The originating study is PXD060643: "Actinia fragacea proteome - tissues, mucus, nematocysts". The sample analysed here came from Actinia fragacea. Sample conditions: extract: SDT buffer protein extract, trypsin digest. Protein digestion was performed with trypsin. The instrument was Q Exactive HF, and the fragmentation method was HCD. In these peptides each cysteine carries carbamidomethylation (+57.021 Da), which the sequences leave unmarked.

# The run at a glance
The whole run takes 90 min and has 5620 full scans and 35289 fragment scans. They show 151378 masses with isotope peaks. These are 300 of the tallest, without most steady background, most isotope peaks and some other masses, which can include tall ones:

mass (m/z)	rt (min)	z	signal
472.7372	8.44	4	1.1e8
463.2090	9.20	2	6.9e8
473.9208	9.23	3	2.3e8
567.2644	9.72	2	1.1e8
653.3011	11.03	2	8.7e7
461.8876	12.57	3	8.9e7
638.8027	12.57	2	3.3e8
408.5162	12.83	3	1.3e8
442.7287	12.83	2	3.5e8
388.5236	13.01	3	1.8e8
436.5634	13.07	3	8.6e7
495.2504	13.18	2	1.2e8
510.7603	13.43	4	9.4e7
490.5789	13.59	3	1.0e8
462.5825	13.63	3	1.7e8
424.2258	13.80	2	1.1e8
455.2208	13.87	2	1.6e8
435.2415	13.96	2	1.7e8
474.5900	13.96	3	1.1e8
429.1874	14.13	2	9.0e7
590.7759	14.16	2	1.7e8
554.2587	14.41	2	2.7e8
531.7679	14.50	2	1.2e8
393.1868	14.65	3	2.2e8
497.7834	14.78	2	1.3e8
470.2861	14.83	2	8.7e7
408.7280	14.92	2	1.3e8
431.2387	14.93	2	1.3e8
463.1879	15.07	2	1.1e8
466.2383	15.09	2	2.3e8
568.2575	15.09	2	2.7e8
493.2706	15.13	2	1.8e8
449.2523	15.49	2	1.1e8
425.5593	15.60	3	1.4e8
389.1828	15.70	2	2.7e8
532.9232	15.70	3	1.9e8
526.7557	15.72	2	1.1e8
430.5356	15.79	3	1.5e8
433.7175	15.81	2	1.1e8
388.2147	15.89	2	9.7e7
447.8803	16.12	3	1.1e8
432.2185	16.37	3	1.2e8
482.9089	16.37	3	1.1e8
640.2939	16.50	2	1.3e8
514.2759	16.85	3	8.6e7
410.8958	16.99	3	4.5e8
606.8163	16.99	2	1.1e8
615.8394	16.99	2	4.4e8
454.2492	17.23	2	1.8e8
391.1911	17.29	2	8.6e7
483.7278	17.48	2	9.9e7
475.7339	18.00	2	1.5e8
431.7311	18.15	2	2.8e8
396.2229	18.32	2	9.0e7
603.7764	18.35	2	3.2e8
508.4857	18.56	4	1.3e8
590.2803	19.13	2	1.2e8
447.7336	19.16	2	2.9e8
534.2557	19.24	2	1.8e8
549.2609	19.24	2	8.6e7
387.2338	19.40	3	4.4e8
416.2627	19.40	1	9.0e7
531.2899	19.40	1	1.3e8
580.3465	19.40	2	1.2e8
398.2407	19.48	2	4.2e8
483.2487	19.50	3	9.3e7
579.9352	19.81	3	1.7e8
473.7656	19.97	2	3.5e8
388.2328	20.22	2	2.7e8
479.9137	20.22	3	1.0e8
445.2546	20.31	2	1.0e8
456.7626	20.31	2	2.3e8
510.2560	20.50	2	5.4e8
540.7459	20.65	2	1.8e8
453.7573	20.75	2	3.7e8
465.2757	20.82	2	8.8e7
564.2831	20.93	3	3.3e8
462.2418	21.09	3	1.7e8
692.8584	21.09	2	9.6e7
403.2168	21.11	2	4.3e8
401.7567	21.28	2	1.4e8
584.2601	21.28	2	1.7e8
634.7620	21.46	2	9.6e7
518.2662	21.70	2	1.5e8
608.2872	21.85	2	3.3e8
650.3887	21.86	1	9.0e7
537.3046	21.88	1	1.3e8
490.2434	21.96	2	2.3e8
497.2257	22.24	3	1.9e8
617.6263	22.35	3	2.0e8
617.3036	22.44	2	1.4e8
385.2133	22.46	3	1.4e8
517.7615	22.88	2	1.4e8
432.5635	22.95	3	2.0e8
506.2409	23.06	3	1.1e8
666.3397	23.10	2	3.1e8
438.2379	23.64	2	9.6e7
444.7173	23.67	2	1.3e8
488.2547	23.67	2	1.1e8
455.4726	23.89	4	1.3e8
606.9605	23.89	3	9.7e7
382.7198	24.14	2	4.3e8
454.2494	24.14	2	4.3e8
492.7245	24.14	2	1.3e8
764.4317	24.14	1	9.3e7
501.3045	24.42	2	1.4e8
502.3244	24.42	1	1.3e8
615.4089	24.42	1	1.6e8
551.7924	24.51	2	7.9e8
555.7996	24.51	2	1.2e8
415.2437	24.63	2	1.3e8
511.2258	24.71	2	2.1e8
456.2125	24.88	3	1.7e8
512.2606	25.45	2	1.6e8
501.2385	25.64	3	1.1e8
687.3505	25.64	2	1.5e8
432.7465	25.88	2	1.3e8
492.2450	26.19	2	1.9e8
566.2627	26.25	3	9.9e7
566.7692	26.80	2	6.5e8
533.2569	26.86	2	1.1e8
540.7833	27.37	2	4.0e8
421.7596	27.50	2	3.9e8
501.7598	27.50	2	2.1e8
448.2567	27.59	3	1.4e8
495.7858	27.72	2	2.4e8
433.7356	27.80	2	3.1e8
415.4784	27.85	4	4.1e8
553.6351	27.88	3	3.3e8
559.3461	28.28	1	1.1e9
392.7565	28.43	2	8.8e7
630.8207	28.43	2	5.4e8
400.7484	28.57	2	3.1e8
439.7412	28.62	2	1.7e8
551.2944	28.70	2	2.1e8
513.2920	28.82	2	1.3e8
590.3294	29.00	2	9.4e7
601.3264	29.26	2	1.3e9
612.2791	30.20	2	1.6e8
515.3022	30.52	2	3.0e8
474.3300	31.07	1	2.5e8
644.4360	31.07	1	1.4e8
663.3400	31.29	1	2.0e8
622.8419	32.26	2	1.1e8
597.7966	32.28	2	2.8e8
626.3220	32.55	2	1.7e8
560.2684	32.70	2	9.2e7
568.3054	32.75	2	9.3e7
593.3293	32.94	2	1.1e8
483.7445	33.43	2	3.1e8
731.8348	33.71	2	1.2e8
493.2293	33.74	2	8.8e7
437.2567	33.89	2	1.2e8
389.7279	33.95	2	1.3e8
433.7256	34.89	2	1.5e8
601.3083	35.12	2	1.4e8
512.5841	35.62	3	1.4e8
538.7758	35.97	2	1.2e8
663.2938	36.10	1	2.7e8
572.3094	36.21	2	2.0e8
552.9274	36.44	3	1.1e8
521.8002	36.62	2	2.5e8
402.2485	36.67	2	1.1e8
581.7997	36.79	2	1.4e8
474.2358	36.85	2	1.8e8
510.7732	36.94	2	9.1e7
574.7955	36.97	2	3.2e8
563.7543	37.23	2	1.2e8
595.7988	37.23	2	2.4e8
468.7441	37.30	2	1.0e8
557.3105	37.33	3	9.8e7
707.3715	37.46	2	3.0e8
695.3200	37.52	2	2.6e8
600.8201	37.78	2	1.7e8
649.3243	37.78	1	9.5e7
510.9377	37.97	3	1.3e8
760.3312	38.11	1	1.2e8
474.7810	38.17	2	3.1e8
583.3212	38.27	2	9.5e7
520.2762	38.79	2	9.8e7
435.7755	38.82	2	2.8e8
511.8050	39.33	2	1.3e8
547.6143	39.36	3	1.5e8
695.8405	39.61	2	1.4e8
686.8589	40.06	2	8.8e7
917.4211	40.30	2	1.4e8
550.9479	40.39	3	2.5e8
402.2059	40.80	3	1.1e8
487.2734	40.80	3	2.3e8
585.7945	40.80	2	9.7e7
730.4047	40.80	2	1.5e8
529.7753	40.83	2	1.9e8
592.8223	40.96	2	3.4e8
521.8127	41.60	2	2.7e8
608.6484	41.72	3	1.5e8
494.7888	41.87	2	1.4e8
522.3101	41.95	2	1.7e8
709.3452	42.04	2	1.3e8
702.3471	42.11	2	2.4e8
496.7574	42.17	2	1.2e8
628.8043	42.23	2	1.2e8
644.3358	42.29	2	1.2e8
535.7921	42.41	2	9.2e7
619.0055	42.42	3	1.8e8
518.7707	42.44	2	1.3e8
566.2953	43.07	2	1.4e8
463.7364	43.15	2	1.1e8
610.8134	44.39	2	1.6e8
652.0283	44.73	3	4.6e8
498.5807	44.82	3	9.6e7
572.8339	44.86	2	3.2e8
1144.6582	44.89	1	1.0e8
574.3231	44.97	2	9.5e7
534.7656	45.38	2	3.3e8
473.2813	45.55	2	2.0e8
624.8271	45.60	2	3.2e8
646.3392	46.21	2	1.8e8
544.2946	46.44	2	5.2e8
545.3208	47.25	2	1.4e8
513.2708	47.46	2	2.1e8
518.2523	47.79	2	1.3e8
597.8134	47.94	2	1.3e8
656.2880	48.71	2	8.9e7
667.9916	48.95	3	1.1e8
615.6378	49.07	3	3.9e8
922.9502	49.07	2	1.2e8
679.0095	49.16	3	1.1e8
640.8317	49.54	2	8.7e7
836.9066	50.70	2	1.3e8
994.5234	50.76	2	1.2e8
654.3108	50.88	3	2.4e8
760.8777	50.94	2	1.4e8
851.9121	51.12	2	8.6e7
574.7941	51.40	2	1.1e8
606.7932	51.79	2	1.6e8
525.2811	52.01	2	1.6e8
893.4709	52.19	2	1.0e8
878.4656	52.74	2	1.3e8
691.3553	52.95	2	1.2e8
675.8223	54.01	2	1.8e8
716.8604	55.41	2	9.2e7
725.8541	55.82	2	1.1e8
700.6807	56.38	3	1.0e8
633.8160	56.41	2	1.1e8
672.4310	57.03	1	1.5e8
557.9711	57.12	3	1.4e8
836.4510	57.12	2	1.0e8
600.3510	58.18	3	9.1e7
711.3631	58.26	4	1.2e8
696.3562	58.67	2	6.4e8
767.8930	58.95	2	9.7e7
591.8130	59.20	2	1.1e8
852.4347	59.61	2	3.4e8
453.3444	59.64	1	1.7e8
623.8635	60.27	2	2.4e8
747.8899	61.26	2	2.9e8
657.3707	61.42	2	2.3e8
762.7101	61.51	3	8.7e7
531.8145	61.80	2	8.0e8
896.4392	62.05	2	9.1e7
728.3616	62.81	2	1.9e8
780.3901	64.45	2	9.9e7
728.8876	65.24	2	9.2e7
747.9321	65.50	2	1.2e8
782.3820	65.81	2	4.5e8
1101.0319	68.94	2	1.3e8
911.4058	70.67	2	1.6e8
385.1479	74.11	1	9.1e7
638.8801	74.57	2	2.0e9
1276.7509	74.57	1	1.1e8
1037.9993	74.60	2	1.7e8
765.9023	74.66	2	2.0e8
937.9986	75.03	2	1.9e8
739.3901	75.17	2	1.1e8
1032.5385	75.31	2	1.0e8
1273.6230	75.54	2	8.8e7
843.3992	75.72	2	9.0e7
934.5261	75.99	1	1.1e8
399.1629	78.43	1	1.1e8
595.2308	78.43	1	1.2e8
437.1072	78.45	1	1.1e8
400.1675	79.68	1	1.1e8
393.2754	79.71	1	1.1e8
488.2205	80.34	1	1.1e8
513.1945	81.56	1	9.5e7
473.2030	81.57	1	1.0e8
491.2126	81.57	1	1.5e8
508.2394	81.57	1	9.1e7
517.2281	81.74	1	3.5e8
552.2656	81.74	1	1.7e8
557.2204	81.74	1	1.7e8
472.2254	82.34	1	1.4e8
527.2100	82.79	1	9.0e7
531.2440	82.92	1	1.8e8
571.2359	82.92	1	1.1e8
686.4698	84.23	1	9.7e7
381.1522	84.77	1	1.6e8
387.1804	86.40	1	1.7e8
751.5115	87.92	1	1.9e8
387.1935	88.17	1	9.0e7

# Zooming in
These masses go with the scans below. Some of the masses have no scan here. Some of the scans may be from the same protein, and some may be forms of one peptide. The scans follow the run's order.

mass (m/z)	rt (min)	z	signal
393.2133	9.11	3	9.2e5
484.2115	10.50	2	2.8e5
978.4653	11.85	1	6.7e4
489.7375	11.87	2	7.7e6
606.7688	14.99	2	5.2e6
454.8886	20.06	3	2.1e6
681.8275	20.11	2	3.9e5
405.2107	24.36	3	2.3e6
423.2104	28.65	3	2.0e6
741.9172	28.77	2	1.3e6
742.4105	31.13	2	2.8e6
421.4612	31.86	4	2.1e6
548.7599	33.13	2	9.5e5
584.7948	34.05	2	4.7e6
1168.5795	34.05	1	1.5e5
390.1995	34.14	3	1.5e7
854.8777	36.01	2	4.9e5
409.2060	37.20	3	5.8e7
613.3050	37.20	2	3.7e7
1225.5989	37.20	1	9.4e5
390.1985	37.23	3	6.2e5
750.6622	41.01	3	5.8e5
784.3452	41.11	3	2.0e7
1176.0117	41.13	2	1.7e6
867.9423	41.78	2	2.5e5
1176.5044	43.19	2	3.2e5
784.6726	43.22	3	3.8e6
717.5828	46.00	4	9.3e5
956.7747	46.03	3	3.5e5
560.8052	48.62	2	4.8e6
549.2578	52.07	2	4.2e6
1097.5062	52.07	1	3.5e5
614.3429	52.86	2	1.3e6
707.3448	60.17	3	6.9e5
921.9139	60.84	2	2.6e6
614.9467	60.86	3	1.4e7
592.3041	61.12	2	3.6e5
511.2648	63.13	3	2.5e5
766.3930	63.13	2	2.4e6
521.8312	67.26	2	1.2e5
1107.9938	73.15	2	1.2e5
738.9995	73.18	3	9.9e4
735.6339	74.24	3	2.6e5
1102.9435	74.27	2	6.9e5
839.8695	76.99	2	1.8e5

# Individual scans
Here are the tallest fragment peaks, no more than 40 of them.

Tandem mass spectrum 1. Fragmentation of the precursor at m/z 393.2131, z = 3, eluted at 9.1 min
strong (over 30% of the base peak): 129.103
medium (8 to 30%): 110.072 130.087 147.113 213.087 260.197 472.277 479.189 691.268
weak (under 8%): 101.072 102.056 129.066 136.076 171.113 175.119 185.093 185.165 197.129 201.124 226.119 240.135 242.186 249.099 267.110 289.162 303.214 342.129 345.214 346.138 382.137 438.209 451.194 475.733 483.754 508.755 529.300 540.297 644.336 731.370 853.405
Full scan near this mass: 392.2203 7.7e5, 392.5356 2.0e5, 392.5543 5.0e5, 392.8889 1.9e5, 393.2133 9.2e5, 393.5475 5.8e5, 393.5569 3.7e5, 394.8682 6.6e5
Marked peaks:
immonium E: 102.056
immonium H: 110.072
y1-H2O: 129.103
y1-NH3: 130.087
y1: 147.113
y2-H2O: 242.186
y2: 260.197
int PDE: 342.129
int DEH: 382.137
y4: 472.277
y8^2+: 475.733
int PDEH: 479.189
int PDEHPD: 691.268
y7: 853.405
Possible peptides:
- VKPDEHPDIK (0.99)

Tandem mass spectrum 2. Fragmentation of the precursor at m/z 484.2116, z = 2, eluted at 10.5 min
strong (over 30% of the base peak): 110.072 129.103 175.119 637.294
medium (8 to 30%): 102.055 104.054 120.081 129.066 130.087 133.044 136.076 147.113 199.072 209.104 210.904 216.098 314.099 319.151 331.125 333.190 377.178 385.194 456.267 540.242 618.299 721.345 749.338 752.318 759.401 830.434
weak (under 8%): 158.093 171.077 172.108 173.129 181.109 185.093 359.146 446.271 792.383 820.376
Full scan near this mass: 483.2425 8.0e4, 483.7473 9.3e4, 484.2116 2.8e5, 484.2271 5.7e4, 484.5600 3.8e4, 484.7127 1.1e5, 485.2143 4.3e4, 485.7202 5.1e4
Marked peaks:
immonium Y: 136.076
y1-NH3: 158.093
y1: 175.119
b2-NH3: 199.072
b2: 216.098
b3-NH3: 314.099
y5^2+: 319.151
b3: 331.125
y3: 377.178
y4: 540.242
y5: 637.294
y6: 752.318
Possible peptides:
- TNDPYSDR (0.99)

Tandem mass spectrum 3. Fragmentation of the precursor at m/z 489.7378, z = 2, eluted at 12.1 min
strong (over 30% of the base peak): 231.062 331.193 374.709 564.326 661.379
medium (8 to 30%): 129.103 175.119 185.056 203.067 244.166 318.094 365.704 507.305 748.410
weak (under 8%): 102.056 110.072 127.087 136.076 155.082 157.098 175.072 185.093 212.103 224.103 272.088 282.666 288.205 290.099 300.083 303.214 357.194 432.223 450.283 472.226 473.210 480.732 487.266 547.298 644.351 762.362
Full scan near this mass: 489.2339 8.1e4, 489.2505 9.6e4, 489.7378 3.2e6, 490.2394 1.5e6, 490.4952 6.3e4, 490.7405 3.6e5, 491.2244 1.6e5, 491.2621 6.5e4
Marked peaks:
int PG-CO: 127.087
int PG: 155.082
int SP-CO: 157.098
y1: 175.119
int SP: 185.093
a2: 203.067
int PGG: 212.103
b2: 231.062
y5^2+: 282.666
a3: 290.099
b3-H2O: 300.083
y2: 303.214
b3: 318.094
y6^2+: 331.193
y7-H2O^2+: 365.704
y7^2+: 374.709
y8^2+: 432.223
y3: 450.283
prec-H2O^2+: 480.732
int PGGFK: 487.266
y4: 507.305
y5-NH3: 547.298
y5: 564.326
y6-NH3: 644.351
y6: 661.379
y7: 748.410
Possible peptides:
- DDSPGGFKR (0.99)

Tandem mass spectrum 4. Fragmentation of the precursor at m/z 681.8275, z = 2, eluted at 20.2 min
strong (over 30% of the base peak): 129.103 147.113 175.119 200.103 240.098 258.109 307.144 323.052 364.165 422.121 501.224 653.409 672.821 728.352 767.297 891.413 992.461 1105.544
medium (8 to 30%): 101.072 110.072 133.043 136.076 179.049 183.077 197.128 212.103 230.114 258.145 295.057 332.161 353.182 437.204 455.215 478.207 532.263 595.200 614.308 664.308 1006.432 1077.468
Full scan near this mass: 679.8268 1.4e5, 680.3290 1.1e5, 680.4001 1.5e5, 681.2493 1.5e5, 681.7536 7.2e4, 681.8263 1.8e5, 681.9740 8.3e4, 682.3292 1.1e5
Marked peaks:
a1: 101.072
immonium H: 110.072
y1-H2O: 129.103
immonium C(cam): 133.043
immonium Y: 136.076
y1: 147.113
a2: 230.114
b2-H2O: 240.098
b2: 258.109
y2: 307.144
b3-H2O: 353.182
y3: 364.165
b4-NH3: 455.215
y4: 501.224
y5: 614.308
prec-H2O^2+: 672.821
y6: 728.352
y7: 891.413
y8: 992.461
y9: 1105.544
Possible peptides:
- QEITYNLHGCK (0.99)

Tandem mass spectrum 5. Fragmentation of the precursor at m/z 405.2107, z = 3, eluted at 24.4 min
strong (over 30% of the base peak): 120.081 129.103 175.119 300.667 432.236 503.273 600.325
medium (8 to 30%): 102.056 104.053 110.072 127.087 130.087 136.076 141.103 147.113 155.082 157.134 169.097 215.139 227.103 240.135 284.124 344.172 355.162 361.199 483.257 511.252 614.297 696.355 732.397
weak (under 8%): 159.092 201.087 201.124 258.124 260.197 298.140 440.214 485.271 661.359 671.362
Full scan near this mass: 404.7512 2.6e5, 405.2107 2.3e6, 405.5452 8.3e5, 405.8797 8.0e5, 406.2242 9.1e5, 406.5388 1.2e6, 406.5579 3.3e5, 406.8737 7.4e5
Marked peaks: none made
Possible peptides: none found

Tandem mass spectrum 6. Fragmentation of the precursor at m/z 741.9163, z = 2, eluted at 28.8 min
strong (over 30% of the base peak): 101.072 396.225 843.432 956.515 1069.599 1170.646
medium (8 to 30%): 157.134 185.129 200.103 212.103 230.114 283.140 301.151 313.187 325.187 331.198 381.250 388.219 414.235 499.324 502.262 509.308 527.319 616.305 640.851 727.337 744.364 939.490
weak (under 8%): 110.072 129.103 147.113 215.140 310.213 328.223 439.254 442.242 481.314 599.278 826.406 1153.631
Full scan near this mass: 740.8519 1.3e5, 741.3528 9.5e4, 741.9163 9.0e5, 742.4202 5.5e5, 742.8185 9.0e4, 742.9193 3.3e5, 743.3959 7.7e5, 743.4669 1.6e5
Marked peaks:
immonium Q: 101.072
y1-H2O: 129.103
y1: 147.113
a2: 157.134
b2: 185.129
int AQ: 200.103
int QT-H2O: 212.103
int TI: 215.140
int QT: 230.114
int AQT-H2O: 283.140
int AQT: 301.151
int TII-H2O: 310.213
b3: 313.187
int TII: 328.223
y3: 331.198
y4: 388.219
b4-H2O: 396.225
b4: 414.235
a5: 499.324
y5: 502.262
b5-H2O: 509.308
b5: 527.319
y6-NH3: 599.278
y6: 616.305
y12-H2O^2+: 640.851
y7-NH3: 727.337
y7: 744.364
y8-NH3: 826.406
y8: 843.432
y9-NH3: 939.490
y9: 956.515
y10: 1069.599
y11-NH3: 1153.631
y11: 1170.646
Possible peptides:
- IAQTIIVQNNGPSK (0.99)

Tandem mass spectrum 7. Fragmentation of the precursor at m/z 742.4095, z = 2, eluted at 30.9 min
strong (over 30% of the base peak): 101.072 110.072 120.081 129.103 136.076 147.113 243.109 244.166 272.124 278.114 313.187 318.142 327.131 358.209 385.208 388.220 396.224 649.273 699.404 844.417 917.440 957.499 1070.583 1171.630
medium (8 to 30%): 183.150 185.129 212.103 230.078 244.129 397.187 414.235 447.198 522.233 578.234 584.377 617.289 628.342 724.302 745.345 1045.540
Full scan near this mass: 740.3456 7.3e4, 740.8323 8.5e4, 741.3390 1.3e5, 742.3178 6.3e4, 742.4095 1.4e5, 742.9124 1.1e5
Against scan 6, the neutral mass is about 0.99 Da heavier. The peaks in common include scan 6's b2, b3, b4, y1 and y4. Moved by the same mass: that scan's y6 to 617.289, y7 to 745.345, y8 to 844.417, y9 to 957.499, y10 to 1070.583.
Marked peaks:
immonium Q: 101.072
y1-H2O: 129.103
y1: 147.113
b2: 185.129
b3: 313.187
y4: 388.220
b4-H2O: 396.224
b4: 414.235
y6: 617.289
y7: 745.345
y8: 844.417
y9: 957.499
y10: 1070.583
y11: 1171.630
Possible peptides:
- IAQTIIVQNN(deam)GPSK (0.95)

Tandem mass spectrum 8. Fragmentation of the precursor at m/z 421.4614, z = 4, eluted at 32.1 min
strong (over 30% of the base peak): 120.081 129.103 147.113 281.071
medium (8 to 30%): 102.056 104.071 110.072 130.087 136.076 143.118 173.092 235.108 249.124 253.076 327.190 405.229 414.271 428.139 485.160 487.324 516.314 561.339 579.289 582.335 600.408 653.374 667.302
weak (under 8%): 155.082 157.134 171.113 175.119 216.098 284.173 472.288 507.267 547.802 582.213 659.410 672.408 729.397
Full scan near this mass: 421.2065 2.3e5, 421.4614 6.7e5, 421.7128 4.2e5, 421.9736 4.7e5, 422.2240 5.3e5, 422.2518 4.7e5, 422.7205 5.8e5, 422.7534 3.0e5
Marked peaks:
immonium E: 102.056
immonium H: 110.072
immonium F: 120.081
y1-H2O: 129.103
y1-NH3: 130.087
immonium Y: 136.076
y1: 147.113
a2: 173.092
b5-H2O^2+: 249.124
y2: 284.173
y5: 582.335
y6: 729.397
Possible peptides:
- AEEKGFEYFGIQHK (0.80)
- other (0.20)

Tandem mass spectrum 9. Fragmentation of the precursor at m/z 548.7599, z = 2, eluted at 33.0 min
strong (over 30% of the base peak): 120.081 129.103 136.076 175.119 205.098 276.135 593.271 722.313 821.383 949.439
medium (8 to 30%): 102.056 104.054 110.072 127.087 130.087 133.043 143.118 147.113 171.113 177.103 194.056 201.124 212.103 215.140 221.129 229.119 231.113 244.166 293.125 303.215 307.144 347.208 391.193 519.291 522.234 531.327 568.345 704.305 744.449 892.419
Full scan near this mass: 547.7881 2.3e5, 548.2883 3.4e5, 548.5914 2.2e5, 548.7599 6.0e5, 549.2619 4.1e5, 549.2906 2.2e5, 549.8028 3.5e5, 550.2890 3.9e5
Marked peaks:
immonium E: 102.056
immonium M: 104.054
immonium F: 120.081
int AV-CO: 143.118
int AV: 171.113
y1: 175.119
a2: 177.103
int VE-CO: 201.124
b2: 205.098
int VE: 229.119
b3: 276.135
y3: 391.193
y4: 522.234
y5: 593.271
y6-H2O: 704.305
y6: 722.313
y7: 821.383
y8: 892.419
y9: 949.439
Possible peptides:
- FGAVEAMTDR (0.99)

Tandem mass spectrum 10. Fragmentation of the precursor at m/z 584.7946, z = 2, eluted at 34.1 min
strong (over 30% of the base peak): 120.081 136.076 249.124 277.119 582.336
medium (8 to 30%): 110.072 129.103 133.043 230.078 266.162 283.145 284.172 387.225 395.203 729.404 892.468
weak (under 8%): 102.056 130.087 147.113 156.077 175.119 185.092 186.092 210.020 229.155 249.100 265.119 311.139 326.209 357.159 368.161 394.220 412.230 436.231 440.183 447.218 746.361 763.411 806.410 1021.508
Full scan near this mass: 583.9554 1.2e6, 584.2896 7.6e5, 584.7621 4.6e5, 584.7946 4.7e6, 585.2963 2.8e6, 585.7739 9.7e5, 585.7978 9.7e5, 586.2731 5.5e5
Marked peaks:
immonium E: 102.056
immonium H: 110.072
immonium F: 120.081
y1-H2O: 129.103
y1-NH3: 130.087
immonium Y: 136.076
y1: 147.113
a2: 249.124
y2-H2O: 266.162
b2: 277.119
int YF-CO: 283.145
y2: 284.172
int YF: 311.139
int YFG: 368.161
y3-H2O: 394.220
y3-NH3: 395.203
y3: 412.230
int GIQH: 436.231
b3: 440.183
y5: 582.336
y6: 729.404
y7: 892.468
y8: 1021.508
Possible peptides:
- FEYFGIQHK (0.99)

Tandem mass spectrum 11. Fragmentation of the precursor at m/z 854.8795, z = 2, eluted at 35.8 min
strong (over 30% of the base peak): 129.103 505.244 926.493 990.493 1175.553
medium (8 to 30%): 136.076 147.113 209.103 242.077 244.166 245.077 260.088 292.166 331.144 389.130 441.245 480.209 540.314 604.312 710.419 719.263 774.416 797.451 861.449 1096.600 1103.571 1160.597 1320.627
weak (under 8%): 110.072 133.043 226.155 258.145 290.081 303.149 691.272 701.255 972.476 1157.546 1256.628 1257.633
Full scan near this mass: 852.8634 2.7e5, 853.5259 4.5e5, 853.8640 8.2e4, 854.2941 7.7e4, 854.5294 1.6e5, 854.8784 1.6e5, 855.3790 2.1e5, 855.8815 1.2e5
Marked peaks:
y1-H2O: 129.103
immonium C(cam): 133.043
y1: 147.113
y2-H2O: 226.155
b3-H2O: 242.077
y2: 244.166
int DE: 245.077
int SGI: 258.145
b3: 260.088
int EC: 290.081
int CGI: 331.144
b4: 389.130
y5-CH4SO: 441.245
y5: 505.244
y6-CH4SO: 540.314
y6: 604.312
a7: 691.272
b7-H2O: 701.255
y8-CH4SO: 710.419
b7: 719.263
y8: 774.416
y9-CH4SO: 797.451
y9: 861.449
y10-CH4SO: 926.493
y10-H2O: 972.476
y10: 990.493
y12-CH4SO: 1096.600
y11: 1103.571
y12: 1160.597
y13-CH4SO: 1256.628
y13-CH4SO isotope: 1257.633
y13: 1320.627
Possible peptides:
- GSDECGIESGIVGGM(ox)PK (0.99)

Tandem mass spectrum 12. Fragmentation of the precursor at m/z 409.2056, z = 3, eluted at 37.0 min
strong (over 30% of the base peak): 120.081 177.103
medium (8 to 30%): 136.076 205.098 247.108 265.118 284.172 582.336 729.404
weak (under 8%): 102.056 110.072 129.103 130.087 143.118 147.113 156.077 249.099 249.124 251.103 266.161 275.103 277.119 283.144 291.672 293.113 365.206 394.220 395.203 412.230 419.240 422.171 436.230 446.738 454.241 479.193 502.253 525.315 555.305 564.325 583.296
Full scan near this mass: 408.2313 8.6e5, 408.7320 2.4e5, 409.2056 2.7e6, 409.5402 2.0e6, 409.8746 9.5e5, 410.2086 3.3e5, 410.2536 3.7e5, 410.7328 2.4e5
Against scan 10, this peptide measures about 57.02 Da heavier. Recurring here: scan 10's y1, y2, y3, y5 and y6.
Marked peaks:
immonium E: 102.056
immonium H: 110.072
immonium F: 120.081
y1-H2O: 129.103
y1-NH3: 130.087
immonium Y: 136.076
y1: 147.113
a2: 177.103
b2: 205.098
int FE-CO: 249.124
int EY-CO: 265.118
y2-H2O: 266.161
int EY-H2O: 275.103
int FE: 277.119
y2: 284.172
y5^2+: 291.672
int EY: 293.113
y6^2+: 365.206
y3-H2O: 394.220
y3-NH3: 395.203
y3: 412.230
int GIQH: 436.230
y7^2+: 446.738
b4-H2O: 479.193
y8-H2O^2+: 502.253
y4: 525.315
y5: 582.336
y6: 729.404
Possible peptides:
- GFEYFGIQHK (0.99)

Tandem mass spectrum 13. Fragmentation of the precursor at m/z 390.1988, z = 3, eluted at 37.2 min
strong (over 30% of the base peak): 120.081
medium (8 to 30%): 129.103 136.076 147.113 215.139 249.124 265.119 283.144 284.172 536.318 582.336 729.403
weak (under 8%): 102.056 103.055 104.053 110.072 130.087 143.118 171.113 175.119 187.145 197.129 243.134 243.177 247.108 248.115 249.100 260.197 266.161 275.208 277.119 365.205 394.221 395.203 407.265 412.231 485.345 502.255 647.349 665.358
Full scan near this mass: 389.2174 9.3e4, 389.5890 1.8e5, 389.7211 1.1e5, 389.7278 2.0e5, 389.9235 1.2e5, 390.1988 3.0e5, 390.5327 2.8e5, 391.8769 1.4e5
The same neutral mass as scan 10, in a different charge state, but 3 min later. Shared peaks include that scan's b2, y1, y2, y3, y5 and y6.
Marked peaks:
immonium E: 102.056
immonium H: 110.072
immonium F: 120.081
y1-H2O: 129.103
y1-NH3: 130.087
immonium Y: 136.076
int GI-CO: 143.118
y1: 147.113
int GI: 171.113
a2: 249.124
y2-H2O: 266.161
b2: 277.119
y2: 284.172
y6^2+: 365.205
y3-H2O: 394.221
y3-NH3: 395.203
y3: 412.231
y8-H2O^2+: 502.255
y5: 582.336
y6: 729.403
Possible peptides:
- FEYFGIQHK (0.99)

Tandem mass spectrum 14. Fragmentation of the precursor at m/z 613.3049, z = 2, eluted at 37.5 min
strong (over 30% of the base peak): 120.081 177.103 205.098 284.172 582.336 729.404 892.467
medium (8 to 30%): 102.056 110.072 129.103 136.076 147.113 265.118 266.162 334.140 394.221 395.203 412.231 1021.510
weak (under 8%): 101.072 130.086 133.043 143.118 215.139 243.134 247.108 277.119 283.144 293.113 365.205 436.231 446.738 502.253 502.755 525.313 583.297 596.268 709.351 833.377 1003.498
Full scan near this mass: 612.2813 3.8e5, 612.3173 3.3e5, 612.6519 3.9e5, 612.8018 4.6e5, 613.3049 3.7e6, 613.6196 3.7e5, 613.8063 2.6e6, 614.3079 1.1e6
The same neutral mass as scan 12, in a different charge state and at about the same time. Recurring here: scan 12's y1, y2, y3, y4, y5, y6, y6^2+ and y7^2+.
Marked peaks:
immonium Q: 101.072
immonium E: 102.056
immonium H: 110.072
immonium F: 120.081
y1-H2O: 129.103
y1-NH3: 130.086
immonium Y: 136.076
y1: 147.113
a2: 177.103
b2: 205.098
int EY-CO: 265.118
y2-H2O: 266.162
int FE: 277.119
y2: 284.172
int EY: 293.113
b3: 334.140
y6^2+: 365.205
y3-H2O: 394.221
y3-NH3: 395.203
y3: 412.231
int GIQH: 436.231
y7^2+: 446.738
y8-H2O^2+: 502.253
y8-H2O^2+ isotope: 502.755
y4: 525.313
y5: 582.336
y6: 729.404
y7: 892.467
y8-H2O: 1003.498
y8: 1021.510
Possible peptides:
- GFEYFGIQHK (0.99)

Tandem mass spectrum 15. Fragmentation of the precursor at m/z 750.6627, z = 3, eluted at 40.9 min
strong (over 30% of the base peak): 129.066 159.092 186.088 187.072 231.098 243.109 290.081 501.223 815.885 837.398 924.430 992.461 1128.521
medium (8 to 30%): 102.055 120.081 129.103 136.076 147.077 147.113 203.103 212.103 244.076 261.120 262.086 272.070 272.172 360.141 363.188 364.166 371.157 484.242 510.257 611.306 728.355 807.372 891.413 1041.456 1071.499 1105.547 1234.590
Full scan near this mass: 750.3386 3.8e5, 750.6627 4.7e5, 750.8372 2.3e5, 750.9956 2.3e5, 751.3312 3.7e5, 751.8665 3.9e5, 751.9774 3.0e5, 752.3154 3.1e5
Relative to scan 4, this peptide measures about 887.33 Da heavier. Recurring here: that scan's y1, y3, y4, y6, y7, y8 and y9.
Marked peaks:
a1: 102.055
y1-H2O: 129.103
immonium Y: 136.076
y1: 147.113
immonium W: 159.092
a2: 262.086
b2-H2O: 272.070
b2: 290.081
y3: 364.166
y4: 501.223
y6: 728.355
y14-NH3^2+: 807.372
y14^2+: 815.885
y7: 891.413
y8: 992.461
y9: 1105.547
y10: 1234.590
Possible peptides:
- ECWGSPNGQEITYNLHGCK (0.99)

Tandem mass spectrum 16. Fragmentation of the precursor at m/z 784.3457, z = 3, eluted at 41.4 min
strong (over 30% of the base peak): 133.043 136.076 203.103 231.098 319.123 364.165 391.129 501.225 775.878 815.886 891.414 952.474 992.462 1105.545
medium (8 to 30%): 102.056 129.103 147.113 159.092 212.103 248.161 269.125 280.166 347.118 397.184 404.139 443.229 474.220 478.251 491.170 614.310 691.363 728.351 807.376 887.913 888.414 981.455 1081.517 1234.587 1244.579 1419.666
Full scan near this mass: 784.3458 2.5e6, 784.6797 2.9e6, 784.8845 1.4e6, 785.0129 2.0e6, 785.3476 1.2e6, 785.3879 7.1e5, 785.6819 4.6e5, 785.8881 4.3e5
Compared with scan 15, the neutral mass is about 101.05 Da heavier. Recurring here: that scan's y3, y4, y6, y7, y8, y9, y10 and y14^2+. Moved by the same mass: that scan's b2 to 391.129 (b3 here).
Marked peaks:
immonium E: 102.056
y1-H2O: 129.103
immonium C(cam): 133.043
immonium Y: 136.076
y1: 147.113
immonium W: 159.092
a2: 203.103
int PN: 212.103
b2: 231.098
int PNG: 269.125
int CW-CO: 319.123
int CW: 347.118
y3: 364.165
b3: 391.129
int PNGQ: 397.184
int CWG: 404.139
int CWGS: 491.170
y4: 501.225
y5: 614.310
y6: 728.351
y14-NH3^2+: 807.376
y14^2+: 815.886
y16^2+: 887.913
y16^2+ isotope: 888.414
y7: 891.414
y8: 992.462
y9: 1105.545
y10: 1234.587
y12: 1419.666
Possible peptides:
- TECWGSPNGQEITYNLHGCK (0.99)

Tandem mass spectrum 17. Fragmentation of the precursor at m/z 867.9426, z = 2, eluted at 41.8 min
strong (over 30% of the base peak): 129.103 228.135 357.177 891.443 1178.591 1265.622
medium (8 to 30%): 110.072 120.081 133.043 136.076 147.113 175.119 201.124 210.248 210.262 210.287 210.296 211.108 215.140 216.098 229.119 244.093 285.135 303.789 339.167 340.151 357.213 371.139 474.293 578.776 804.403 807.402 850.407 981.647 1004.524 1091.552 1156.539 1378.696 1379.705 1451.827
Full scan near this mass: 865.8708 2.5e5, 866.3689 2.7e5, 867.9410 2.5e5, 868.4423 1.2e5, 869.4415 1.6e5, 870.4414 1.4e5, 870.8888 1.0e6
Marked peaks:
y1-H2O: 129.103
y1: 147.113
int LS: 201.124
b2-NH3: 211.108
int NE-CO: 216.098
b2: 228.135
int EV: 229.119
int NE: 244.093
b3-H2O: 339.167
b3-NH3: 340.151
b3: 357.177
y3-H2O: 357.213
y4: 474.293
y7: 804.403
y8: 891.443
y9: 1004.524
y10: 1091.552
y11: 1178.591
y12: 1265.622
y13: 1378.696
y13 isotope: 1379.705
Possible peptides:
- LNELSSSISNSEVEVK (0.99)

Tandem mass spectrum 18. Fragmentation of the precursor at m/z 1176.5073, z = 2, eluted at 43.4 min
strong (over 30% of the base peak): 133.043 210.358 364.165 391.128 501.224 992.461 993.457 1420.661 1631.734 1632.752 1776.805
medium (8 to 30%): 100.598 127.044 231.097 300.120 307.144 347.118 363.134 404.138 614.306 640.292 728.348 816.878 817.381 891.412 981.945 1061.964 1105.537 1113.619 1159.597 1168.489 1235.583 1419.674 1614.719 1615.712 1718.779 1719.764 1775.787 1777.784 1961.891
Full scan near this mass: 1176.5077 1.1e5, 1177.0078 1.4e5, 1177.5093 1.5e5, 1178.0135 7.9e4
Compared with scan 16, this peptide measures about 0.98 Da heavier. The peaks in common include scan 16's y3, y4, y5, y6, y7, y8, y9 and y12.
Marked peaks:
immonium C(cam): 133.043
b2: 231.097
int SPN(deam): 300.120
y2: 307.144
int CW: 347.118
a3: 363.134
y3: 364.165
b3: 391.128
int CWG: 404.138
y4: 501.224
y5: 614.306
int PN(deam)GQEI: 640.292
y6: 728.348
y7: 891.412
y8: 992.461
y9: 1105.537
y12: 1419.674
y14-NH3: 1614.719
y14-NH3 isotope: 1615.712
y14: 1631.734
y15: 1718.779
y16: 1775.787
y17: 1961.891
Possible peptides:
- TECWGSPN(deam)GQEITYNLHGCK (0.85)
- TECWGSPNGQ(deam)EITYNLHGCK (0.10)

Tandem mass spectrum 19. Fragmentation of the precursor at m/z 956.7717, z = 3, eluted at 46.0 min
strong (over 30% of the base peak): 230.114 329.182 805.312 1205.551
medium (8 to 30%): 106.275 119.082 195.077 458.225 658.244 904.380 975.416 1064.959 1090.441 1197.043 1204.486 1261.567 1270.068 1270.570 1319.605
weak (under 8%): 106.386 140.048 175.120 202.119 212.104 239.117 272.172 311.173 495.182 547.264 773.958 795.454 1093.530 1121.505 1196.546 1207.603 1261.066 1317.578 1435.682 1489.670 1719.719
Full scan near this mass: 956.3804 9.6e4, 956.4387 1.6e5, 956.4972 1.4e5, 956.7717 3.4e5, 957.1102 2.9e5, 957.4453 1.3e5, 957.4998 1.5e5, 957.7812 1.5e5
Marked peaks:
y1: 175.120
a2: 202.119
b2-H2O: 212.104
b2: 230.114
b3-H2O: 311.173
b3: 329.182
b4: 458.225
y3: 495.182
y4: 658.244
y5: 805.312
y6: 904.380
y7: 975.416
y18^2+: 1064.959
y8: 1090.441
y19^2+: 1121.505
y21-H2O^2+: 1196.546
y21-NH3^2+: 1197.043
y9: 1204.486
y21^2+: 1205.551
y22-H2O^2+: 1261.066
y22-NH3^2+: 1261.567
y22^2+: 1270.068
y22^2+ isotope: 1270.570
y10: 1317.578
y23^2+: 1319.605
y12: 1489.670
y14: 1719.719
Possible peptides:
- TQVEPALGSHKDDTALNDAVFYCCR via the M+1 peak (0.90)

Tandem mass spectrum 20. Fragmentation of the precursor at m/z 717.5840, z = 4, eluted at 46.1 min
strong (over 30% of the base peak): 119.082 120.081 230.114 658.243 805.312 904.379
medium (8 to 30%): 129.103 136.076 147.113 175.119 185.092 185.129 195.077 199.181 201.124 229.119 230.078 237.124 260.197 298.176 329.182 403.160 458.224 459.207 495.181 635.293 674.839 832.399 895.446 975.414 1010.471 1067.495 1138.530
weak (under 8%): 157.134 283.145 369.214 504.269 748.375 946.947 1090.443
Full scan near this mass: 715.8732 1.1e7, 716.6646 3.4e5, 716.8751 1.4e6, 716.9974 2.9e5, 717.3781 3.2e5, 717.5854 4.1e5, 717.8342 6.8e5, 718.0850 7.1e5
Marked peaks:
immonium F: 120.081
immonium Y: 136.076
int AL-CO: 157.134
y1: 175.119
int AL: 185.129
int VE-CO: 201.124
int VE: 229.119
int ND: 230.078
b2: 230.114
b3: 329.182
y5^2+: 403.160
b4: 458.224
y3: 495.181
y4: 658.243
y5: 805.312
y6: 904.379
b18^2+: 946.947
y7: 975.414
y8: 1090.443
Possible peptides:
- TQVEPALGSHKDDTALNDAVFYCCR (0.90)

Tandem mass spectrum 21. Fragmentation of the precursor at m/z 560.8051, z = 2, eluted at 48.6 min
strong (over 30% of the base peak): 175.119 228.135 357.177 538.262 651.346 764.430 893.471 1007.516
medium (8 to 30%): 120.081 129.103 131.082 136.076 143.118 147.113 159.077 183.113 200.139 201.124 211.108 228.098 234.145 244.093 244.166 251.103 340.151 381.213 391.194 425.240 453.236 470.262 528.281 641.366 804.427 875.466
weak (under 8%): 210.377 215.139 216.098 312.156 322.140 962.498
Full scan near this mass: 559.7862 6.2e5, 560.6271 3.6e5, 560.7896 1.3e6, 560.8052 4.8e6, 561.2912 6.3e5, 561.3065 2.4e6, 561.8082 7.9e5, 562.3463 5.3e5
Marked peaks:
immonium F: 120.081
y1: 175.119
a2: 200.139
b2-NH3: 211.108
int NE-CO: 216.098
b2: 228.135
int NE: 244.093
b3-NH3: 340.151
b3: 357.177
y3: 391.194
b4-NH3: 453.236
b4: 470.262
y4: 538.262
y5: 651.346
y6: 764.430
y7-H2O: 875.466
y7: 893.471
y8: 1007.516
Possible peptides:
- LNELLFTDR (0.99)

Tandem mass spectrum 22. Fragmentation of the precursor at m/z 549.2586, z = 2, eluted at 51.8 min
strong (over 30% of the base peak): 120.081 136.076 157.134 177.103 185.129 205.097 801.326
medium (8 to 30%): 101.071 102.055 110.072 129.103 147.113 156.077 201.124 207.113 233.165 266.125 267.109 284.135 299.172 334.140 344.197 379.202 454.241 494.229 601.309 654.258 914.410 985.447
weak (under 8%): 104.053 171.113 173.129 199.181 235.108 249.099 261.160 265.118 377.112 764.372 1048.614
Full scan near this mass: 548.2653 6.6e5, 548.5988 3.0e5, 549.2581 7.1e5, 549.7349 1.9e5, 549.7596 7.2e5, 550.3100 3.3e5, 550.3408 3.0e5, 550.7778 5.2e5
Relative to scan 12, this peptide measures about 128.09 Da lighter. Recurring here: that scan's b2. Shifted by that mass: scan 12's y2 to 156.077 (y1 here), y3 to 284.135 (y2 here), y5 to 454.241 (y4 here), y6 to 601.309 (y5 here).
Marked peaks:
immonium Q: 101.071
immonium E: 102.055
immonium H: 110.072
immonium F: 120.081
immonium Y: 136.076
y1: 156.077
int GI: 171.113
a2: 177.103
b2: 205.097
y2-H2O: 266.125
y2-NH3: 267.109
y2: 284.135
int GIQ: 299.172
b3: 334.140
y4: 454.241
y5: 601.309
y6: 764.372
Possible peptides:
- GFEYFGIQH (0.99)

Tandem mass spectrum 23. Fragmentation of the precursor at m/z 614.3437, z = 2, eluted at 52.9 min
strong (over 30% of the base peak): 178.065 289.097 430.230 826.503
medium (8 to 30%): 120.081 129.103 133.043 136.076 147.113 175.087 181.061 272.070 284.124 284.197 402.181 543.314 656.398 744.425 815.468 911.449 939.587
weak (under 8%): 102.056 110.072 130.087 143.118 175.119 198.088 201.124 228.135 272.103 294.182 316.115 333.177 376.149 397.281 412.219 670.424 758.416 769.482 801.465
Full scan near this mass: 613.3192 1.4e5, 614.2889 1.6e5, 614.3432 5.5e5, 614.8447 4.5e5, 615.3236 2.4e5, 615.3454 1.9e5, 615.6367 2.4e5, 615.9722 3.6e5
Marked peaks:
immonium E: 102.056
y1-H2O: 129.103
y1-NH3: 130.087
a1: 133.043
y1: 147.113
b2-NH3: 272.070
int PGE: 284.124
int LGL: 284.197
b2: 289.097
y3: 333.177
int LGLL: 397.281
b3: 402.181
y4-H2O: 412.219
y4: 430.230
y5: 543.314
y6: 656.398
y7: 769.482
y8: 826.503
y9: 939.587
Possible peptides:
- CQLGLLLPGEK (0.99)

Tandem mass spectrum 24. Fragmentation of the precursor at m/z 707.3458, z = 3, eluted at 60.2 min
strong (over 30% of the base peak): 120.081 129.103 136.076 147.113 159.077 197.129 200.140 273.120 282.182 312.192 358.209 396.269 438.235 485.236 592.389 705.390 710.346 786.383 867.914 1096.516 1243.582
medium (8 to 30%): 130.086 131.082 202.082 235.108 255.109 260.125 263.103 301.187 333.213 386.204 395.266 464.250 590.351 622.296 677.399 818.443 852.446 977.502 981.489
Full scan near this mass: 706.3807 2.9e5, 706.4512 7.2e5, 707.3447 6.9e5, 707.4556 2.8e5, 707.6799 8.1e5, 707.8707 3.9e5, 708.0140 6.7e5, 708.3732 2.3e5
Marked peaks:
immonium F: 120.081
y1-H2O: 129.103
y1-NH3: 130.086
a2: 131.082
immonium Y: 136.076
y1: 147.113
b2: 159.077
int SN: 202.082
int FD-CO: 235.108
b3-H2O: 255.109
int FD: 263.103
b3: 273.120
y3: 333.213
a4: 358.209
b4: 386.204
y5: 590.351
y10^2+: 622.296
y14^2+: 786.383
y7: 852.446
y15^2+: 867.914
y8: 981.489
y9: 1096.516
y10: 1243.582
Possible peptides:
- ASNLYGTGIFDEFDKESVK (0.99)

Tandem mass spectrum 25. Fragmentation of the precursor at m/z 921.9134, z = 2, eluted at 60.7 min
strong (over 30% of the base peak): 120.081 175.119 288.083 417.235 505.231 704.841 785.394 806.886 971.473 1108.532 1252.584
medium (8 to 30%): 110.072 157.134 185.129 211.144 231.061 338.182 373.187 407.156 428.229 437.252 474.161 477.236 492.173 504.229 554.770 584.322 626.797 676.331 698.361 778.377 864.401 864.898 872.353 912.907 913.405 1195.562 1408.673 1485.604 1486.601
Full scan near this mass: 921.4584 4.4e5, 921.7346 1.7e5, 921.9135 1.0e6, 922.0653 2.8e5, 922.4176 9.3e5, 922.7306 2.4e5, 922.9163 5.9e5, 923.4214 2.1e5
Marked peaks:
immonium H: 110.072
immonium F: 120.081
y1: 175.119
b2: 231.061
b3: 288.083
y2: 338.182
y3: 437.252
b5-H2O: 474.161
b5: 492.173
y8^2+: 554.770
y4: 584.322
y10^2+: 626.797
y11^2+: 676.331
y5: 698.361
y12^2+: 704.841
y13^2+: 778.377
y6: 785.394
y14^2+: 806.886
y15^2+: 864.401
y15^2+ isotope: 864.898
b9: 872.353
prec-H2O^2+: 912.907
prec-NH3^2+: 913.405
y7: 971.473
y8: 1108.532
y9: 1195.562
y10: 1252.584
y12: 1408.673
Possible peptides:
- DDGFGVGSHWSNFVYR (0.99)

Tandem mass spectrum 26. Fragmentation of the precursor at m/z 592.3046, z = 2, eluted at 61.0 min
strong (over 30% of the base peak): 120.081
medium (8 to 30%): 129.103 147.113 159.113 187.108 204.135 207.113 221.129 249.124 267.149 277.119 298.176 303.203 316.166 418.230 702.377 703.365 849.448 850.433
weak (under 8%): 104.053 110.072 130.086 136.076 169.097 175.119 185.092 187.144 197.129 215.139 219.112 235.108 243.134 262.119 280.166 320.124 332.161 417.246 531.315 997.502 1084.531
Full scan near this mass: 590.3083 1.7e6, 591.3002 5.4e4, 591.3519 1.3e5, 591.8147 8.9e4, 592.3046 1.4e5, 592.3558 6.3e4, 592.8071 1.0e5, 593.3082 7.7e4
Marked peaks:
immonium F: 120.081
y1-H2O: 129.103
y1-NH3: 130.086
y1: 147.113
a2: 159.113
b2-H2O: 169.097
b2: 187.108
y2: 204.135
int SF-CO: 207.113
int SF: 235.108
y3: 303.203
b3-H2O: 316.166
int FGD: 320.124
y4: 418.230
y5: 531.315
y7: 703.365
y8: 850.433
y9: 997.502
y10: 1084.531
Possible peptides:
- VSFFGDLDVGK (0.99)

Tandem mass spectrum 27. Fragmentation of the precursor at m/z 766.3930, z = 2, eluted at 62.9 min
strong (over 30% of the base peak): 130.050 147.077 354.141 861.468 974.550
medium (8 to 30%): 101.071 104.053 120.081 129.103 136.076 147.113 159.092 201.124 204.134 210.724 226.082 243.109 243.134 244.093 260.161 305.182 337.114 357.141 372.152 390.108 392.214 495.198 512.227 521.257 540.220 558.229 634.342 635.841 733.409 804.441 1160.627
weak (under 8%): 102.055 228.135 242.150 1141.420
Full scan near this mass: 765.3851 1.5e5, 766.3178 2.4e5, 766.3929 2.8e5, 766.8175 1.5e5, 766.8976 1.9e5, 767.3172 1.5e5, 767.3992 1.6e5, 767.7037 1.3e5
Marked peaks:
immonium Q: 101.071
a1: 102.055
y1-H2O: 129.103
y1: 147.113
immonium W: 159.092
y2: 204.134
b2-H2O: 226.082
int GAV: 228.135
int LGA: 242.150
int NQ: 243.109
int LE: 243.134
b2: 244.093
y3: 305.182
b3-H2O: 354.141
b3: 372.152
y4: 392.214
y5: 521.257
b4-H2O: 540.220
b4: 558.229
y6: 634.342
y12-H2O^2+: 635.841
y7: 733.409
y8: 804.441
y9: 861.468
y10: 974.550
y11: 1160.627
Possible peptides:
- Q(deam)NQWLGAVLESTGK (0.90)
- QN(deam)QWLGAVLESTGK (0.05)

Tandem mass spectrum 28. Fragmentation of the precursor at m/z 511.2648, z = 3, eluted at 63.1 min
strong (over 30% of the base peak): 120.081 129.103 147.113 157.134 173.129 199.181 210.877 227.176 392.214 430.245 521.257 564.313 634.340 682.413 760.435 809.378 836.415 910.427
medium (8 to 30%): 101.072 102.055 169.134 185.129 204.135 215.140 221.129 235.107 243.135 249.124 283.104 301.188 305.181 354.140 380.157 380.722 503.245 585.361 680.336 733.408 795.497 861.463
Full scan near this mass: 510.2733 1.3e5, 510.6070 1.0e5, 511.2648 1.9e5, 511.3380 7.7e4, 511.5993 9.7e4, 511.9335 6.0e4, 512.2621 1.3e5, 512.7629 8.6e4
Same neutral mass as scan 27, at another charge and at about the same time. A modification may sit on another residue here, which would move the fragments between the two sites. Shared peaks include scan 27's y1, y2, y3, y4, y5, y6, y7 and y9.
Marked peaks:
a1: 101.072
immonium E: 102.055
y1-H2O: 129.103
y1: 147.113
y2: 204.135
y3: 305.181
b3-H2O: 354.140
y4: 392.214
y5-H2O: 503.245
y5: 521.257
y6: 634.340
y7: 733.408
y9: 861.463
Possible peptides:
- QN(deam)QWLGAVLESTGK (0.50)
- Q(deam)NQWLGAVLESTGK (0.25)
- QNQ(deam)WLGAVLESTGK (0.20)

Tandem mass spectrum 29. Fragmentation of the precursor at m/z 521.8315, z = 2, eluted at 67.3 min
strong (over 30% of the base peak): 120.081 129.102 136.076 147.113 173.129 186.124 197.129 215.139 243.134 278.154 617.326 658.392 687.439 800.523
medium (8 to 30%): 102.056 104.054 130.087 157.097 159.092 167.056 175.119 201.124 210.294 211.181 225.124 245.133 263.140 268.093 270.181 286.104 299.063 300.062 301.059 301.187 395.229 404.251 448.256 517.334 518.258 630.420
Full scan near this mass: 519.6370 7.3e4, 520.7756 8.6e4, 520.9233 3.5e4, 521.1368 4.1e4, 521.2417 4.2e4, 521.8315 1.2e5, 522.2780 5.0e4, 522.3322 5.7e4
Marked peaks:
a1: 102.056
y1-H2O: 129.102
y1-NH3: 130.087
y1: 147.113
a2: 215.139
b2-H2O: 225.124
b2: 243.134
b4-H2O: 395.229
y4: 404.251
y5: 517.334
y6: 630.420
y7: 687.439
y8: 800.523
Possible peptides:
- ELLGLLSGIK (0.98)

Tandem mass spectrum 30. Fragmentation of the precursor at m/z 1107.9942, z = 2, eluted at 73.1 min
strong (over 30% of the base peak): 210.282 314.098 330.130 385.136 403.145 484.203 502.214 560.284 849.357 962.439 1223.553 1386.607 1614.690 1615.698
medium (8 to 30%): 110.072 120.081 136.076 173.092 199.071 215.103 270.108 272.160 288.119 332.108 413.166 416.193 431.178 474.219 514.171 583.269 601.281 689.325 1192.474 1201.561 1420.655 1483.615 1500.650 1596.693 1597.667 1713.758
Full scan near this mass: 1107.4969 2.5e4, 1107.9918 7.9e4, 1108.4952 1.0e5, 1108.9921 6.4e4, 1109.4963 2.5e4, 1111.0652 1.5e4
Marked peaks:
immonium H: 110.072
immonium F: 120.081
immonium Y: 136.076
int TA: 173.092
b2: 215.103
int DTA-H2O: 270.108
int TAV: 272.160
int DTA: 288.119
int DDT-H2O: 314.098
b3: 330.130
int DDT: 332.108
int DDTA: 403.145
b4-H2O: 413.166
b4: 431.178
a5: 474.219
b5-H2O: 484.203
b5: 502.214
int CEHS: 514.171
y5: 560.284
b6-H2O: 583.269
b6: 601.281
y6: 689.325
y7: 849.357
y8: 962.439
y10: 1223.553
y11: 1386.607
y12-NH3: 1483.615
y12: 1500.650
y13-H2O: 1596.693
y13-NH3: 1597.667
y13: 1614.690
y13 isotope: 1615.698
y14: 1713.758
Possible peptides:
- VDDTAVNNYNFLCEHSGFI (0.99)

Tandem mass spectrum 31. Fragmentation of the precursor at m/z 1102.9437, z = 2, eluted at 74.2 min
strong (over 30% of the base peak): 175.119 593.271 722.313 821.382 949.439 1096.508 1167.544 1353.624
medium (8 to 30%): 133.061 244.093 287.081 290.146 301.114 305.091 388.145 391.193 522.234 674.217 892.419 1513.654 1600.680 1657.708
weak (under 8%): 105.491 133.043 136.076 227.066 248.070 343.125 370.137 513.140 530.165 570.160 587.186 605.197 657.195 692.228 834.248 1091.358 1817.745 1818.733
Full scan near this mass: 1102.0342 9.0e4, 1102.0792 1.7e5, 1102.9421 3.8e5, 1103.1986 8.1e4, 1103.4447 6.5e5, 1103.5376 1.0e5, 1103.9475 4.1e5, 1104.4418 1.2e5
Against scan 9, this peptide measures about 1108.37 Da heavier. Recurring here: that scan's y1, y3, y4, y5, y6, y7, y8 and y9.
Marked peaks:
immonium C(cam): 133.043
y1: 175.119
b2-NH3: 227.066
b2: 244.093
int SC: 248.070
int GSC-H2O: 287.081
y2: 290.146
b3: 301.114
int GSC: 305.091
b4-H2O: 370.137
b4: 388.145
y3: 391.193
y4: 522.234
b5-H2O: 530.165
b6-H2O: 587.186
y5: 593.271
b6: 605.197
b7-H2O: 674.217
b7: 692.228
y6: 722.313
y7: 821.382
b8-H2O: 834.248
y8: 892.419
y9: 949.439
b10-H2O: 1091.358
y10: 1096.508
y11: 1167.544
y12: 1353.624
y13: 1513.654
y14: 1600.680
y15: 1657.708
y16: 1817.745
Possible peptides:
- DQGSCGSCWAFGAVEAMTDR (0.99)

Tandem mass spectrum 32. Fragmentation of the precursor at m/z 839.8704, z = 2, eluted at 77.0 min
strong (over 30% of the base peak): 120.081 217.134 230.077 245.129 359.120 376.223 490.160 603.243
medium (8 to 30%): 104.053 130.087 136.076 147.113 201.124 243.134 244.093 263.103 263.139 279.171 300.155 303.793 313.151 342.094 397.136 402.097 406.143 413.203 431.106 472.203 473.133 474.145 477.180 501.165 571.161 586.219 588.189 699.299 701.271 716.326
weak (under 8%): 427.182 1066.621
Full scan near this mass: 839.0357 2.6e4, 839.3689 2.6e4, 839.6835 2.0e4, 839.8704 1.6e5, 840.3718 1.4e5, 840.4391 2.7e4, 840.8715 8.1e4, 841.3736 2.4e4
Marked peaks:
immonium M: 104.053
immonium F: 120.081
int PF-CO: 217.134
b2: 230.077
int NE: 244.093
int PF: 245.129
y2: 279.171
b3-NH3: 342.094
b3: 359.120
y3: 376.223
int INED: 472.203
b4-NH3: 473.133
int NEDD: 474.145
b4: 490.160
b5-NH3: 586.219
b5: 603.243
b6-NH3: 699.299
b6: 716.326
Possible peptides:
- DNEMLINEDDNPFL (0.98)

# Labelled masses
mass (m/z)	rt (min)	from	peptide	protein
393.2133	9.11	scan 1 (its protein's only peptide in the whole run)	VKPDEHPDIK	Uncharacterized protein LOC116301668 (A0A6P8IJI4) (rests on one peptide)
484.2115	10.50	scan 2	TNDPYSDR	Caspase-3-like isoform X1 (A0A6P8IR53)
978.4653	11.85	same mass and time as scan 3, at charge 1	DDSPGGFKR	Uncharacterized protein LOC116305510 (A0A6P8IZY8)
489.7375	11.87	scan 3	DDSPGGFKR	Uncharacterized protein LOC116305510 (A0A6P8IZY8)
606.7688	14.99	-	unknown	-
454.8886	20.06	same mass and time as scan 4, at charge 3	QEITYNLHGCK	Uncharacterized protein LOC116305510 (A0A6P8IZY8)
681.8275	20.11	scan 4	QEITYNLHGCK	Uncharacterized protein LOC116305510 (A0A6P8IZY8)
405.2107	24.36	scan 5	unknown	-
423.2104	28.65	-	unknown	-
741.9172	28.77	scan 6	IAQTIIVQNNGPSK	Integrin alpha-9-like isoform X1 (A0A6P8J1S0)
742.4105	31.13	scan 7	IAQTIIVQNN(deam)GPSK	Integrin alpha-9-like isoform X1 (A0A6P8J1S0)
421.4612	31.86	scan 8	AEEKGFEYFGIQHK (uncertain)	Uncharacterized protein LOC116305510 (A0A6P8IZY8), if the peptide is right
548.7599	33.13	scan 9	FGAVEAMTDR	Cathepsin B-like (A0A6P8HVF3)
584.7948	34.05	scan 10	FEYFGIQHK	Uncharacterized protein LOC116305510 (A0A6P8IZY8)
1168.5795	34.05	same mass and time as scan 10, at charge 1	FEYFGIQHK	Uncharacterized protein LOC116305510 (A0A6P8IZY8)
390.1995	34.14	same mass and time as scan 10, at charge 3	FEYFGIQHK	Uncharacterized protein LOC116305510 (A0A6P8IZY8)
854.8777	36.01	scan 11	GSDECGIESGIVGGM(ox)PK	Cathepsin B-like (A0A6P8HVF3)
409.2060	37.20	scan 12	GFEYFGIQHK	Uncharacterized protein LOC116305510 (A0A6P8IZY8)
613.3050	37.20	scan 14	GFEYFGIQHK	Uncharacterized protein LOC116305510 (A0A6P8IZY8)
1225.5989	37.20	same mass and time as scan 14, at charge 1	GFEYFGIQHK	Uncharacterized protein LOC116305510 (A0A6P8IZY8)
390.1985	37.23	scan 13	FEYFGIQHK	Uncharacterized protein LOC116305510 (A0A6P8IZY8)
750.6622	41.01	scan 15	ECWGSPNGQEITYNLHGCK	Uncharacterized protein LOC116305510 (A0A6P8IZY8)
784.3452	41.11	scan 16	TECWGSPNGQEITYNLHGCK	Uncharacterized protein LOC116305510 (A0A6P8IZY8)
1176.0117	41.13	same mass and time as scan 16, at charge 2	TECWGSPNGQEITYNLHGCK	Uncharacterized protein LOC116305510 (A0A6P8IZY8)
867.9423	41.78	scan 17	LNELSSSISNSEVEVK	Coiled-coil domain-containing protein 22 homolog (A0A6P8HHD1)
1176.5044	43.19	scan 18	TECWGSPN(deam)GQEITYNLHGCK (site uncertain)	Uncharacterized protein LOC116305510 (A0A6P8IZY8)
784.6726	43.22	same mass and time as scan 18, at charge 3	TECWGSPN(deam)GQEITYNLHGCK (site uncertain)	Uncharacterized protein LOC116305510 (A0A6P8IZY8)
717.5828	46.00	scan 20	TQVEPALGSHKDDTALNDAVFYCCR	Vitelline membrane outer layer protein 1 homolog (A0A6P8HLZ2)
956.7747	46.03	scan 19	TQVEPALGSHKDDTALNDAVFYCCR via the M+1 peak	Vitelline membrane outer layer protein 1 homolog (A0A6P8HLZ2)
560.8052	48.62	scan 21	LNELLFTDR	Uncharacterized protein LOC116305274 (A0A6P8IYI5)
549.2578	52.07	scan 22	GFEYFGIQH	Uncharacterized protein LOC116305510 (A0A6P8IZY8)
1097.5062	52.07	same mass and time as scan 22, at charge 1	GFEYFGIQH	Uncharacterized protein LOC116305510 (A0A6P8IZY8)
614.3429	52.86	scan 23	CQLGLLLPGEK	Integrin alpha-9-like isoform X1 (A0A6P8J1S0)
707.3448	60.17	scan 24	ASNLYGTGIFDEFDKESVK	Caspase-3-like isoform X1 (A0A6P8IR53)
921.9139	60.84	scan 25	DDGFGVGSHWSNFVYR	a variant or close relative of Uncharacterized protein LOC116305510 (A0A6P8IZY8)
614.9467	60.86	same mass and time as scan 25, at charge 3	DDGFGVGSHWSNFVYR	a variant or close relative of Uncharacterized protein LOC116305510 (A0A6P8IZY8)
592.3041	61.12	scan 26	VSFFGDLDVGK	a variant or close relative of Uncharacterized protein LOC116305510 (A0A6P8IZY8)
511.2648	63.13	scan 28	QN(deam)QWLGAVLESTGK (site uncertain)	Integrin alpha-9-like isoform X1 (A0A6P8J1S0)
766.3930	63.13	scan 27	Q(deam)NQWLGAVLESTGK (site uncertain)	Integrin alpha-9-like isoform X1 (A0A6P8J1S0)
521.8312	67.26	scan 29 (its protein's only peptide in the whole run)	ELLGLLSGIK	Uncharacterized protein LOC116289200 (A0A6P8HH91) (rests on one peptide)
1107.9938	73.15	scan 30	VDDTAVNNYNFLCEHSGFI	Vitelline membrane outer layer protein 1 homolog (A0A6P8HLZ2)
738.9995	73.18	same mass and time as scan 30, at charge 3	VDDTAVNNYNFLCEHSGFI	Vitelline membrane outer layer protein 1 homolog (A0A6P8HLZ2)
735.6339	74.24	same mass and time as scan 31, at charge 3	DQGSCGSCWAFGAVEAMTDR	Cathepsin B-like (A0A6P8HVF3)
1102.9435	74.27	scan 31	DQGSCGSCWAFGAVEAMTDR	Cathepsin B-like (A0A6P8HVF3)
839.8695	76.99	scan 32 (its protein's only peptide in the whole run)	DNEMLINEDDNPFL	Uncharacterized protein LOC116290605 isoform X1 (A0A6P8HLL6) (rests on one peptide)

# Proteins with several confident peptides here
- Scans 2 and 24: 2 peptides of Caspase-3-like isoform X1 (LOC116303938, A0A6P8IR53, Actinia tenebrosa). These scans cover residues 27-45 and 379-386 of its 411 residues.
- Scans 3, 4, 10, 12, 13, 14, 15, 16, 18, 22, 25 and 26: 9 peptides of Uncharacterized protein LOC116305510 (LOC116305510, A0A6P8IZY8, Actinia tenebrosa) or of its close relatives. Scan 8 may belong here too.
- Scans 6, 7, 23, 27 and 28: 3 peptides of Integrin alpha-9-like isoform X1 (LOC116307695, A0A6P8J1S0, Actinia tenebrosa). These scans cover residues 126-139, 808-821 and 903-913 of its 1033 residues.
- Scans 9, 11 and 31: 3 peptides of Cathepsin B-like (LOC116293307, A0A6P8HVF3, Actinia tenebrosa). These scans cover residues 102-121 and 315-331 of its 333 residues.
- Scans 19, 20 and 30: 2 peptides of Vitelline membrane outer layer protein 1 homolog (LOC116292777, A0A6P8HLZ2, Actinia tenebrosa). These scans cover residues 85-103 and 136-160 of its 170 residues.